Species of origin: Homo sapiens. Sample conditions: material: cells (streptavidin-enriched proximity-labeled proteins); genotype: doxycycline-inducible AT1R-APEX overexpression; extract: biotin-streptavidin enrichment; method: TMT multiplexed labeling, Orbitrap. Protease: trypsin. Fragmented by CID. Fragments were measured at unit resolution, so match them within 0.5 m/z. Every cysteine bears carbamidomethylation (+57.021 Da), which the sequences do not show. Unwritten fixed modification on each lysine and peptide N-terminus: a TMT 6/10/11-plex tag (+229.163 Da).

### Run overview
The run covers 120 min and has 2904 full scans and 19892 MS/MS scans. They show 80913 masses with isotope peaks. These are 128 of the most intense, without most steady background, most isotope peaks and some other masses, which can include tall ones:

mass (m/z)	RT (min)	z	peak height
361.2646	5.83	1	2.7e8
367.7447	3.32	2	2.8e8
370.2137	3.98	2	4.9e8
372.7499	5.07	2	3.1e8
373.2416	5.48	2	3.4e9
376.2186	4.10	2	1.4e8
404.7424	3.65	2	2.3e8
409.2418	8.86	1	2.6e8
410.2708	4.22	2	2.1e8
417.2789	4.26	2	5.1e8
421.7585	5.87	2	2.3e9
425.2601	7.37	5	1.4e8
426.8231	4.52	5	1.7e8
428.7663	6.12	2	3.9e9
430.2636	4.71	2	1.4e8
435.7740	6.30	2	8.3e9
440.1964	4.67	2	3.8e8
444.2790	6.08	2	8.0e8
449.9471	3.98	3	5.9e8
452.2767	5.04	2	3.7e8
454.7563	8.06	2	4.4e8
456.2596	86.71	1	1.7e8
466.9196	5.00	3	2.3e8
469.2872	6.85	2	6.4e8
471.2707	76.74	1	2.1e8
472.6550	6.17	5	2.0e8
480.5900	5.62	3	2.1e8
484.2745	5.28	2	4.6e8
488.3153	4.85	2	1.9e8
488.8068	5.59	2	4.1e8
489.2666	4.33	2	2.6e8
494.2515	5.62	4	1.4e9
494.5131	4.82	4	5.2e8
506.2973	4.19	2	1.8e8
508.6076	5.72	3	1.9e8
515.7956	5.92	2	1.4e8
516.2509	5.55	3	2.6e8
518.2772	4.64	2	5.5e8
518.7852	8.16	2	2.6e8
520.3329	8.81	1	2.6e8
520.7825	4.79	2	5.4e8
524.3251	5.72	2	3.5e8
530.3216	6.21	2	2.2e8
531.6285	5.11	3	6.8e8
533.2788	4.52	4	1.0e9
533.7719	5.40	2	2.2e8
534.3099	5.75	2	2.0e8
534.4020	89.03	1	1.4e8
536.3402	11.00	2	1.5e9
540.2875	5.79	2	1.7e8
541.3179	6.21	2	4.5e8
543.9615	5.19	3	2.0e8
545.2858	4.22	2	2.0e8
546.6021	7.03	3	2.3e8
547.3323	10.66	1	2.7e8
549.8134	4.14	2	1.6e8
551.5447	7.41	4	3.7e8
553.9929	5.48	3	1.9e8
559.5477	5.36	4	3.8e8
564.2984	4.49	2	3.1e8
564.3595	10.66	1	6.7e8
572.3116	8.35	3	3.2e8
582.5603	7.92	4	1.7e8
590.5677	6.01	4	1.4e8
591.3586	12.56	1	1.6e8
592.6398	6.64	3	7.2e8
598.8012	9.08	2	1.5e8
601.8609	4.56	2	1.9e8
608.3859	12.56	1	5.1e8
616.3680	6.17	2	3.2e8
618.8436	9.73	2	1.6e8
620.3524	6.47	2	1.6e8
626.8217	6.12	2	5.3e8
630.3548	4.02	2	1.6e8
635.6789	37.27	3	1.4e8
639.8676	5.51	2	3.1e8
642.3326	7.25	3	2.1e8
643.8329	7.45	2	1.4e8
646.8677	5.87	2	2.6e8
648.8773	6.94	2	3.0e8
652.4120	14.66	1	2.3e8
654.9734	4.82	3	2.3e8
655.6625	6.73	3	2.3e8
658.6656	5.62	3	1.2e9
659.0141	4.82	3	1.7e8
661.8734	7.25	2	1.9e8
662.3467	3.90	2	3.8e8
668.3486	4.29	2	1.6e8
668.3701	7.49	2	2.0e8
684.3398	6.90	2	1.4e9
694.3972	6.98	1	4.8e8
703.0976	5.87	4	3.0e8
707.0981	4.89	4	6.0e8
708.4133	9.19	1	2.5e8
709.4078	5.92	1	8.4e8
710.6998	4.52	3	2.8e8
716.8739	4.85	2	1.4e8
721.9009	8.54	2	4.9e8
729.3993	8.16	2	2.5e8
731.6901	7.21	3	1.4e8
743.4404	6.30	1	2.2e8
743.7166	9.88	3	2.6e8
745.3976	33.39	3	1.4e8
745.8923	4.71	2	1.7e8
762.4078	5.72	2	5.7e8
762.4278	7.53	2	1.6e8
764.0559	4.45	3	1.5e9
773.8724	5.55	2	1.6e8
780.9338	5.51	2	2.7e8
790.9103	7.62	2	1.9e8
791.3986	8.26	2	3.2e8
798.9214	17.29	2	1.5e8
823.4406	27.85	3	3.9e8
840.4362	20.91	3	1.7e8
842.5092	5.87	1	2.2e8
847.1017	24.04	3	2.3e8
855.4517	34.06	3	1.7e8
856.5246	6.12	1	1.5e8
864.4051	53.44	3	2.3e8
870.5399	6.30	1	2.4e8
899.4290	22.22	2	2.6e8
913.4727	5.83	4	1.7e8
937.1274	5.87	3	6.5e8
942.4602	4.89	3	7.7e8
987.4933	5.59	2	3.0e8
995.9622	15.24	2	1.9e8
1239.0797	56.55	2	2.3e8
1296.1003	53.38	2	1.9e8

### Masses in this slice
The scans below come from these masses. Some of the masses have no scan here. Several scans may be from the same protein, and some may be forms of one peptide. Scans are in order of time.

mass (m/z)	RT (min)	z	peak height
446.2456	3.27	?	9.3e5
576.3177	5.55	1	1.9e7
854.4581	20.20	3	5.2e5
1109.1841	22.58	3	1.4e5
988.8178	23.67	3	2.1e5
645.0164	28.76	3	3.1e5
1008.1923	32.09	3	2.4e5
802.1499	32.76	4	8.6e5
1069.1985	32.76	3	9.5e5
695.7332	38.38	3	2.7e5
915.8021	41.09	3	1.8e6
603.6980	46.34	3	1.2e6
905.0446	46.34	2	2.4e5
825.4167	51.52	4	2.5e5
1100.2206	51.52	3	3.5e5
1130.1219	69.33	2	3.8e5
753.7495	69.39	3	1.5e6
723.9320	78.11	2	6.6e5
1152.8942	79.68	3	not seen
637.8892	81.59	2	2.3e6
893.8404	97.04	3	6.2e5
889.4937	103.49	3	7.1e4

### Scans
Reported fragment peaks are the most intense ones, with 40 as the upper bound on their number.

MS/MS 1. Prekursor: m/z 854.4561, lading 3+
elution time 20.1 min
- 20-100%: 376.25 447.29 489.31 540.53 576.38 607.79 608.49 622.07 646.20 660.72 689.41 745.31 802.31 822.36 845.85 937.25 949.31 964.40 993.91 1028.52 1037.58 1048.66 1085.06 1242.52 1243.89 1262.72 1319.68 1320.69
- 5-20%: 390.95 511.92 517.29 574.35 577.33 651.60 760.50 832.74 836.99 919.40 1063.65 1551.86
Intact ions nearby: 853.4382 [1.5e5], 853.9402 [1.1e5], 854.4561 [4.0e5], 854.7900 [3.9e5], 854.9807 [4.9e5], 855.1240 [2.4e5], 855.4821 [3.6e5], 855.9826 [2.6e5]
Possible peptides:
1. GHQEVLEGYPSSETELSLK - 99%
From: Ankyrin repeat domain-containing protein 50 (ANKRD50, Q9ULJ7)
Fragment assignments: b6^2 at 447.29, y10^2 at 660.72, b8^2 at 540.53, b16^2 at 993.91, y3 at 576.38, y1 at 376.25, b15^2 at 937.25, b9^2 at 622.07, b13^2 at 822.36, y7 at 1048.66, y10 at 1319.68, b9 at 1242.52, y2 at 489.31, y4 at 689.41, y3 iso1 at 577.33, b7^2 at 511.92, b5^2 at 390.95, y6 at 919.40

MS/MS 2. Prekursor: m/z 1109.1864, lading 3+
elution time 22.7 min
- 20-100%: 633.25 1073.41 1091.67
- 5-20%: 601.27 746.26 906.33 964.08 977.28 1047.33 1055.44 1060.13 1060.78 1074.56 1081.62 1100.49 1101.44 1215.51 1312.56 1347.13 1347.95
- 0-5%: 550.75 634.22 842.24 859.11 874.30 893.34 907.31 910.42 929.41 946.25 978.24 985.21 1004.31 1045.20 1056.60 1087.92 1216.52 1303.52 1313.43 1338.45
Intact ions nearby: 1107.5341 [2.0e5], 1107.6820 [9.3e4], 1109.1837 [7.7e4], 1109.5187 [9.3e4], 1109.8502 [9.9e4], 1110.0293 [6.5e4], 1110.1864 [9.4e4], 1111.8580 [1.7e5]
Possible peptides:
1. FASGNTVADGYSSSDSFTSDPEQIGSNVTR - 90%
From: RalBP1-associated Eps domain-containing protein 1 (REPS1, Q96D71)
Fragment assignments: y6 at 633.25, b7 at 906.33, y10 at 1100.49, b24^2 at 1347.13, b11 at 1312.56, y10 iso1 at 1101.44, y18^2 at 964.08, y11 at 1215.51, y7 at 746.26, y6 iso1 at 634.22, b7 iso1 at 907.31, b11 iso1 at 1313.43, y11 iso1 at 1216.52, y8 at 874.30, y10^2 at 550.75

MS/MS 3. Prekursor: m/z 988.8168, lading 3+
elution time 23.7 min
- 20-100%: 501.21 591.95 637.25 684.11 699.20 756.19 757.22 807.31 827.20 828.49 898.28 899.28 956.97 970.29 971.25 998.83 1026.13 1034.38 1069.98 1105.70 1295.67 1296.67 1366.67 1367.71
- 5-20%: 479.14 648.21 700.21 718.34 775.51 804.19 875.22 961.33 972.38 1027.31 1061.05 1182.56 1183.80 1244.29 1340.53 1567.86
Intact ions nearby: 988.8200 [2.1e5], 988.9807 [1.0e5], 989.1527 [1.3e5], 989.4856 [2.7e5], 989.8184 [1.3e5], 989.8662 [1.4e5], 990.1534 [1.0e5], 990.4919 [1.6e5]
Possible peptides:
1. AAEPTANGGLALASIEDQGAAAGGYCGSR - 99%
From: Neutral amino acid transporter B(0) (SLC1A5, Q15758)
Fragment assignments: y7 at 756.19, y8 at 827.20, y9 at 898.28, y7 iso1 at 757.22, b21^2 at 1069.98, b19^2 at 998.83, y6 at 699.20, b3 at 501.21, b11^2 at 591.95, b20^2 at 1034.38, b13 iso1 at 1367.71, b13 at 1366.67, b12 at 1295.67, y9 iso1 at 899.28, y4 at 479.14, y25^2 at 1183.80, y6 iso1 at 700.21, b14-H2O^2 at 718.34, b11 at 1182.56

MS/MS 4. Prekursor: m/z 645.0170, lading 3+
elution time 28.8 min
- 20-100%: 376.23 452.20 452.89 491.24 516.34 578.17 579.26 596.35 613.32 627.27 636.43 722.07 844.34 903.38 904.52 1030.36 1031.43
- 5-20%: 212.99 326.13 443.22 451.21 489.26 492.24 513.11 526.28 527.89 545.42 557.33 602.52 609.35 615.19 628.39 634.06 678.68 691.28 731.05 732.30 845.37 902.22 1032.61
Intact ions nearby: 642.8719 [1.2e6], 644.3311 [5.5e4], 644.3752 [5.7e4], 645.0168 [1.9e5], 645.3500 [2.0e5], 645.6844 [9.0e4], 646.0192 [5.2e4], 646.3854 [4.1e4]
Possible peptides:
1. LMEQLGEPDLSDK - 99%
From: Acetyl-CoA carboxylase 2 (ACACB, O00763)
Fragment assignments: y6^2 at 452.20, y3 at 578.17, b7 at 1030.36, y1 at 376.23, y6 at 903.38, y2 at 491.24, b5 at 844.34, y3 iso1 at 579.26, b10^2 at 678.68, y8^2 at 545.42, b6^2 at 451.21, y4 at 691.28, y2 iso1 at 492.24

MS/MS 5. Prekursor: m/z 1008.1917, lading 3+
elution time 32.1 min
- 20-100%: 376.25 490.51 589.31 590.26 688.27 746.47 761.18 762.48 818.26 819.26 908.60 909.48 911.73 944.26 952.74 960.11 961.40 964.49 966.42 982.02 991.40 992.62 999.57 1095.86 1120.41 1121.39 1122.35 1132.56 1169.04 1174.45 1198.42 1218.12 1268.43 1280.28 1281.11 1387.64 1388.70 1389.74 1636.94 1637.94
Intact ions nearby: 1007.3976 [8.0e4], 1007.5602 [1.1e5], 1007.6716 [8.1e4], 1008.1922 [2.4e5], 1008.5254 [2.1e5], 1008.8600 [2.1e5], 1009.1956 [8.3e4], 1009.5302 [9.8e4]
Possible peptides:
1. SSIEDAQCPGLPDLIEENHVVNK - 90%
From: Disks large-associated protein 5 (DLGAP5, Q15398)
Fragment assignments: y3 at 589.31, b5 at 761.18, y17^2 at 1095.86, b8 at 1120.41, y1 at 376.25, y12^2 at 818.26, y4 at 688.27, b11 at 1387.64, y3 iso1 at 590.26

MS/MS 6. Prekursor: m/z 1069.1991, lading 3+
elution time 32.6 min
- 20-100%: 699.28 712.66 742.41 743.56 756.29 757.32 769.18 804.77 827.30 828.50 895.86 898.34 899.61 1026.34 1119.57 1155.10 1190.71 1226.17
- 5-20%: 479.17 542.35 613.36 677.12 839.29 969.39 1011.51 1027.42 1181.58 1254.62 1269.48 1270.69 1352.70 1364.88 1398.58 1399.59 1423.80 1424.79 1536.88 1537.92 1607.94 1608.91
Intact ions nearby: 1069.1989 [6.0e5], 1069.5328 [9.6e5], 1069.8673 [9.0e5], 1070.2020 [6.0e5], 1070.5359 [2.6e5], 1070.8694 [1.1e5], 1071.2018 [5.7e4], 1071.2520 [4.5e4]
Compared with scan 3, the neutral mass is about 241.15 Da heavier. The peaks in common include scan 3's y4, y6, y7, y8 and y9. Shifted by that mass, divided by the ion's charge: scan 3's b3 to 742.41 (b6 here), b11 to 1423.80 (b14 here), b12 to 1536.88 (b15 here), b13 to 1607.94 (b16 here), b19^2 to 1119.57 (b22^2 here).
Possible peptides:
1. GLAAAEPTANGGLALASIEDQGAAAGGYCGSR - 99%
From: Neutral amino acid transporter B(0) (SLC1A5, Q15758)
Fragment assignments: y7 at 756.29, b6 at 742.41, y8 at 827.30, b22^2 at 1119.57, y9 at 898.34, b23^2 at 1155.10, y7 iso1 at 757.32, y8 iso1 at 828.50, b16^2 at 804.77, b6 iso1 at 743.56, y11 at 1026.34, y6 at 699.28, b16 iso1 at 1608.91, b5 at 613.36, y11 iso1 at 1027.42, b16 at 1607.94, y10 at 969.39, y14 at 1398.58, b15 iso1 at 1537.92, y4 at 479.17, b15 at 1536.88, y13 at 1269.48, b9 at 1011.51, b13 at 1352.70, b14 at 1423.80, b14 iso1 at 1424.79, b26^2 at 1254.62, b24-H2O^2 or b24-NH3^2 at 1181.58, b4 at 542.35

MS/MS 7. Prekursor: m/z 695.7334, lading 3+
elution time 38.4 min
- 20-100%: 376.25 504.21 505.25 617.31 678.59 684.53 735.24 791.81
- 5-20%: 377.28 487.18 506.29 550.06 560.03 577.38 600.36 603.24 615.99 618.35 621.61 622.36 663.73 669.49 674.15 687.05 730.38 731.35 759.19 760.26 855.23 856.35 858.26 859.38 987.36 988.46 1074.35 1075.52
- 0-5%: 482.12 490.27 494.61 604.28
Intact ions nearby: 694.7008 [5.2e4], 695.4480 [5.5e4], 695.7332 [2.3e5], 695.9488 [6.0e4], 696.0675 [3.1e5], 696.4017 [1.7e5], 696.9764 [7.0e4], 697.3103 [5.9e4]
Possible peptides:
1. DGEEVVESPALLLQK - 99%
From: Obscurin-like protein 1 (OBSL1, O75147)
Fragment assignments: b12^2 at 735.24, b13^2 at 791.81, b11^2 at 678.59, y2 at 504.21, y1 at 376.25, y3 at 617.31, y2 iso1 at 505.25, y3 iso1 at 618.35, b10^2 at 621.61, y1 iso1 at 377.28, y4 at 730.38, b7 at 987.36, b5 at 759.19, b6 at 858.26, y2-NH3 at 487.18, y10^2 at 663.73, y4 iso1 at 731.35, y3-NH3 at 600.36, b9-H2O^2 at 577.38, b8 at 1074.35

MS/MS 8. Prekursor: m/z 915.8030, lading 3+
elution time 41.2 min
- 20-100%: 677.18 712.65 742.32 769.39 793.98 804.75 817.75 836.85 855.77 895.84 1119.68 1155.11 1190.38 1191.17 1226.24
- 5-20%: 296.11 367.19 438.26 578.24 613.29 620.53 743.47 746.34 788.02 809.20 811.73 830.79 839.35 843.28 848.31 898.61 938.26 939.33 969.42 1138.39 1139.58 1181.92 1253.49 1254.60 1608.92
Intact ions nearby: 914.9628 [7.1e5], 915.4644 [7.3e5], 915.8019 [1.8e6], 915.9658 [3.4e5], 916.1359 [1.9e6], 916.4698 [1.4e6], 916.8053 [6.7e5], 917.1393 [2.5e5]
Against scan 6, the neutral mass is about 460.19 Da lighter. Recurring here: that scan's b5, b6 and b16^2. Moved by the same mass: that scan's y7 to 296.11 (y3 here), y8 to 367.19 (y4 here), y9 to 438.26 (y5 here), y13 to 809.20 (y9 here), y14 to 938.26 (y10 here).
Possible peptides:
1. GLAAAEPTANGGLALASIEDQGAAAGGY - 90%
From: Neutral amino acid transporter B(0) (SLC1A5, Q15758)
Fragment assignments: b16^2 at 804.75, b15^2 at 769.39, b14^2 at 712.65, b24^2 at 1190.38, b6 at 742.32, y8-NH3 at 677.18, b17^2 at 848.31, b7 at 839.35, b6 iso1 at 743.47, y10 at 938.26, y5 at 438.26, y4 at 367.19, b5 at 613.29, y3 at 296.11, b19^2 at 969.42, b12^2 at 620.53, y9 at 809.20, y12 at 1138.39

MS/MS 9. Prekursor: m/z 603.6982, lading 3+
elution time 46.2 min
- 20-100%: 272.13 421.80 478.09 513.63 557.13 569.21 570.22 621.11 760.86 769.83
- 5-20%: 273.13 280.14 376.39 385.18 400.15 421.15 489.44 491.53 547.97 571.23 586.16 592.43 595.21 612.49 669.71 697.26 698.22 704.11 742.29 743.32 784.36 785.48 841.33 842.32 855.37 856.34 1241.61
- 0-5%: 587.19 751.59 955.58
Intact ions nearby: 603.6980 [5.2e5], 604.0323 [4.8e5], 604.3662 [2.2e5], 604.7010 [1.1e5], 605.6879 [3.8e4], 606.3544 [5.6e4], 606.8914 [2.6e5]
Possible peptides:
1. TGVLAAVLASQPSIPR - 99%
From: RalBP1-associated Eps domain-containing protein 1 (REPS1, Q96D71)
Fragment assignments: b9^2 at 513.63, b8^2 at 478.09, y5 at 569.21, y2 at 272.13, b10^2 at 557.13, b14^2 at 769.83, b11^2 at 621.11, b7^2 at 421.15, y7 at 784.36, b10-H2O^2 at 547.97, b7 at 841.33, y6 at 697.26, b6 at 742.29, b12^2 at 669.71, y8 at 855.37, y3 at 385.18, b6 iso1 at 743.32

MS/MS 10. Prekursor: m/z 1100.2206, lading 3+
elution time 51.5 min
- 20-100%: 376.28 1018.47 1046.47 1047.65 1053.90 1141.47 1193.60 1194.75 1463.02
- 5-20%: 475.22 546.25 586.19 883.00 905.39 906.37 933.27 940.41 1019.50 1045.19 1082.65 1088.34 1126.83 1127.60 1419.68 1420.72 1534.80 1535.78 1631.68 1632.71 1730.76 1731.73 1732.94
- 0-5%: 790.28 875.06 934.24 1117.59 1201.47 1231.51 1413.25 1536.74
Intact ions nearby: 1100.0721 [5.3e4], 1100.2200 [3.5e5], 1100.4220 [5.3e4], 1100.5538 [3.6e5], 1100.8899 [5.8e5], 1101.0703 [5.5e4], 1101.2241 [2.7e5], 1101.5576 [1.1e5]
Possible peptides:
1. QDLPSYLFPEDPSYDANVIDDEAVK - 99%
From: 5'-AMP-activated protein kinase catalytic subunit alpha-2 (PRKAA2, P54646)
Fragment assignments: y17^2 at 1053.90, b8 at 1193.60, b18^2 at 1141.47, b7 at 1046.47, y1 at 376.28, y7 at 1018.47, b7 iso1 at 1047.65, y14^2 at 883.00, y6 at 905.39, y7 iso1 at 1019.50, y2 at 475.22, b17-H2O^2 at 1082.65, b11 at 1534.80, b3 at 586.19, b6 at 933.27, y15^2 at 940.41, b10 at 1419.68, b12 iso1 at 1632.71, b12 at 1631.68, b10 iso1 at 1420.72, y3 at 546.25, y18^2 at 1126.83, y6 iso1 at 906.37, y5 at 790.28, y8 at 1117.59, y9 at 1231.51, b6 iso1 at 934.24

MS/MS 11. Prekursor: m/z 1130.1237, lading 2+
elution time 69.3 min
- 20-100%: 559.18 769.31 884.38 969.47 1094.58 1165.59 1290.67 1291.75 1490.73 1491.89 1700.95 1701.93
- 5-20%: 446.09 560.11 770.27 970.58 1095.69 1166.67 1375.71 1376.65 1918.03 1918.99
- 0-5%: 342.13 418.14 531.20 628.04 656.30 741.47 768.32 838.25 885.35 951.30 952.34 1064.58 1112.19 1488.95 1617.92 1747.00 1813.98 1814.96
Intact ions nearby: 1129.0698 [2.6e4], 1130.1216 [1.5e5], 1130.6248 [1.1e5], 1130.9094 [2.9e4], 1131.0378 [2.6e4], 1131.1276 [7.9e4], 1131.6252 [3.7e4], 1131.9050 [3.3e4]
Possible peptides:
1. SELPLDPLPVPTEEGNPLL - 99%
From: Neutral amino acid transporter B(0) (SLC1A5, Q15758)
Fragment assignments: y9 at 969.47, b10 at 1290.67, b8 at 1094.58, b10 iso1 at 1291.75, b5 at 769.31, b3 at 559.18, y11 at 1165.59, y14 at 1490.73, y16 at 1700.95, b6 at 884.38, y16 iso1 at 1701.93, y14 iso1 at 1491.89, y13 at 1375.71, y9 iso1 at 970.58, y11 iso1 at 1166.67, b8 iso1 at 1095.69, b5 iso1 at 770.27, y13 iso1 at 1376.65, b2 at 446.09, b16 at 1918.03, b3 iso1 at 560.11, b16 iso1 at 1918.99, b6 iso1 at 885.35, b14 at 1747.00, y3 at 342.13, y9-H2O at 951.30, b12 at 1488.95, y17 iso1 at 1814.96, b13 at 1617.92, a5 at 741.47, a3 at 531.20, b4 at 656.30, y17 at 1813.98, a2 at 418.14

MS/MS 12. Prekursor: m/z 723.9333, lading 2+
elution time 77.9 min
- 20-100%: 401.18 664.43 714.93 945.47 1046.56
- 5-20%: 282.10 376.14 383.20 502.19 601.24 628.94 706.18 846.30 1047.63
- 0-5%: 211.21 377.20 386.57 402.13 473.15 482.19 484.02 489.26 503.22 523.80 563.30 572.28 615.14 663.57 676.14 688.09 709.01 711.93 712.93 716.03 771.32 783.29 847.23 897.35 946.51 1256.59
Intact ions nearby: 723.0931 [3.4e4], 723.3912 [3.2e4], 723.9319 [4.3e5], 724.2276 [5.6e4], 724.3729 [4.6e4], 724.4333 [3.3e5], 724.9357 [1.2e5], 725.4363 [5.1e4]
Possible peptides:
1. FLWGIVTPLAT - 98%
From: Neutral amino acid transporter B(0) (SLC1A5, Q15758)
Fragment assignments: p-H2O^2 at 714.93, b7 at 1046.56, b6 at 945.47, y4 at 401.18, y5 at 502.19, b5 at 846.30, y4-H2O at 383.20, b7 iso1 at 1047.63, y6 at 601.24, b6 iso1 at 946.51, b5 iso1 at 847.23, b9 at 1256.59, y4 iso1 at 402.13, y5 iso1 at 503.22, y8 at 771.32

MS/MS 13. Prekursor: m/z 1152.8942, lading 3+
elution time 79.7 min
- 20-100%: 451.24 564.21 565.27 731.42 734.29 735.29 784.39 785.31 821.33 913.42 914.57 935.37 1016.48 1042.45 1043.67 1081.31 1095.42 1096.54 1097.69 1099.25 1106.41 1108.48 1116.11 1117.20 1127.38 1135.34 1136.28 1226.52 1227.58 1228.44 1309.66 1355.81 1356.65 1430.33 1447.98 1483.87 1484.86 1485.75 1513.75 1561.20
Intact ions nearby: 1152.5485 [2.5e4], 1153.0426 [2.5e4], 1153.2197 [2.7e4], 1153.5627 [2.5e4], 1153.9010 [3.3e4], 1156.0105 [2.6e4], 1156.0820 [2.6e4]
Possible peptides:
1. IQEALEELAEQGDDEFTDVCNSGLLLYR - 90%
From: DNA excision repair protein ERCC-6-like (ERCC6L, Q2NKX8)
Fragment assignments: y9 at 1095.42, y9 iso1 at 1096.54, y3 at 451.24, y4 at 564.21, b9 at 1226.52, y7 at 821.33, b6 at 913.42, y6 at 734.29, y19^2 at 1116.11, y11 or b21-H2O^2 at 1309.66, b7 at 1042.45, y8 at 935.37, b5 at 784.39

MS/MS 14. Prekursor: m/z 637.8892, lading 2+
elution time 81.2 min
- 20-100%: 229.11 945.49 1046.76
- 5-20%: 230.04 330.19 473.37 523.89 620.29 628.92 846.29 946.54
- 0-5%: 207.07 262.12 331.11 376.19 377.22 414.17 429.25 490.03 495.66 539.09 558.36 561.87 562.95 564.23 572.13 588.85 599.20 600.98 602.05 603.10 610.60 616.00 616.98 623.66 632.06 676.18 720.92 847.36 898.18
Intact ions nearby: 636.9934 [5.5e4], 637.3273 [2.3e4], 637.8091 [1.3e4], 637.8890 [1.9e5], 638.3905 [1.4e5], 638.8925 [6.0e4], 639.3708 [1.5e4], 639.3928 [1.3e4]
Relative to scan 12, the neutral mass is about 172.09 Da lighter. Recurring here: scan 12's b6 and b7. Moved by the same mass: that scan's y4 to 229.11 (y2 here), y5 to 330.19 (y3 here), y6 to 429.25 (y4 here).
Possible peptides:
1. FLWGIVTPL - 99%
From: Neutral amino acid transporter B(0) (SLC1A5, Q15758)
Fragment assignments: b7 at 1046.76, y2 at 229.11, b6 at 945.49, y3 at 330.19, p-H2O^2 at 628.92, b6 iso1 at 946.54, y4 at 429.25, b1 at 377.22

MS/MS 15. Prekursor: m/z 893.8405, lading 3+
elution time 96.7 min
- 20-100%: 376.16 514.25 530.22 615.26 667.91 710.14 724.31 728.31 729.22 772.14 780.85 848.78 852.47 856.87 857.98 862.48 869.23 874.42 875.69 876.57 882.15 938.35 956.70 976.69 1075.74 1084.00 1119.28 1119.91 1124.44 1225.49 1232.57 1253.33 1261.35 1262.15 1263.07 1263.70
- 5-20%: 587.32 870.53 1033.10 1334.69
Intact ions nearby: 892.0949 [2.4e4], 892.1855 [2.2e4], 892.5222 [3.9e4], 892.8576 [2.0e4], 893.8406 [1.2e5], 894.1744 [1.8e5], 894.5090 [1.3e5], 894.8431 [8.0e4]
Possible peptides: none found

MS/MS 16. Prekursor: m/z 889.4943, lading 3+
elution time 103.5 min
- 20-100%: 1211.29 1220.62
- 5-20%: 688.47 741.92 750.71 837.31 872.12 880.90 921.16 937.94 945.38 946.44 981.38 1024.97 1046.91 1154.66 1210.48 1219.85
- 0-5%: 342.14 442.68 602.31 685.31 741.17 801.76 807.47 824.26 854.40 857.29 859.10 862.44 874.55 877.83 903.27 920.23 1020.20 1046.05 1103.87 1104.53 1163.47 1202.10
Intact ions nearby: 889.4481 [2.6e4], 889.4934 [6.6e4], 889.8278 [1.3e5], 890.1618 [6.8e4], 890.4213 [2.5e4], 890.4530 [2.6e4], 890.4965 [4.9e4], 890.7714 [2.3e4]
Possible peptides:
1. FLWGIVTPLATAFGTSSSSATLPL - 90%
From: Neutral amino acid transporter B(0) (SLC1A5, Q15758)
Fragment assignments: y13-H2O at 1220.62, b22^2 at 1219.85, b6 or y10-H2O at 945.38, y7 at 688.47, b12^2 at 750.71, b15^2 at 903.27, b21^2 at 1163.47, b13^2 at 824.26, y9 at 862.44

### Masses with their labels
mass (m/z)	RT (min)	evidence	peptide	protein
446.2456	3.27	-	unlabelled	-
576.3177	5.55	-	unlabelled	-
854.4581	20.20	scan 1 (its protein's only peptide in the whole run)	GHQEVLEGYPSSETELSLK	ANKRD50 (rests on one peptide)
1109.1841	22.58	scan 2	FASGNTVADGYSSSDSFTSDPEQIGSNVTR	REPS1
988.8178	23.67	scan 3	AAEPTANGGLALASIEDQGAAAGGYCGSR	SLC1A5
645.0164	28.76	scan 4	LMEQLGEPDLSDK	ACACB
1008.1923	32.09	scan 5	SSIEDAQCPGLPDLIEENHVVNK	DLGAP5
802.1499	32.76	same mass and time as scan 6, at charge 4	GLAAAEPTANGGLALASIEDQGAAAGGYCGSR	SLC1A5
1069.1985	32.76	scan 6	GLAAAEPTANGGLALASIEDQGAAAGGYCGSR	SLC1A5
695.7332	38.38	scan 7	DGEEVVESPALLLQK	OBSL1
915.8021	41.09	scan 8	GLAAAEPTANGGLALASIEDQGAAAGGY	SLC1A5
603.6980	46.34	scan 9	TGVLAAVLASQPSIPR	REPS1
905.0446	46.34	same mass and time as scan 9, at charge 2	TGVLAAVLASQPSIPR	REPS1
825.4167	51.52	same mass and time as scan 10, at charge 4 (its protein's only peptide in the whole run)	QDLPSYLFPEDPSYDANVIDDEAVK	PRKAA2 (rests on one peptide)
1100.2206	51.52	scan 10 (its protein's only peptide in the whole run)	QDLPSYLFPEDPSYDANVIDDEAVK	PRKAA2 (rests on one peptide)
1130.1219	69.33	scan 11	SELPLDPLPVPTEEGNPLL	SLC1A5
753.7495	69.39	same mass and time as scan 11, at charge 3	SELPLDPLPVPTEEGNPLL	SLC1A5
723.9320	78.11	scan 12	FLWGIVTPLAT	SLC1A5
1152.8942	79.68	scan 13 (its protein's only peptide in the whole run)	IQEALEELAEQGDDEFTDVCNSGLLLYR	ERCC6L (rests on one peptide)
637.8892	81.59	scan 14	FLWGIVTPL	SLC1A5
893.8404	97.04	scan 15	unlabelled	-
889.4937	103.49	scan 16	FLWGIVTPLATAFGTSSSSATLPL	SLC1A5

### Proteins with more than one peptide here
- Scans 2 and 9: 2 peptides of RalBP1-associated Eps domain-containing protein 1 (REPS1, Q96D71). These scans cover residues 503-532 and 724-739 of its 796 residues.
- Scans 3, 6, 8, 11, 12, 14 and 16: 7 peptides of Neutral amino acid transporter B(0) (SLC1A5, Q15758). These scans cover residues 11-42, 336-359 and 503-521 of its 541 residues.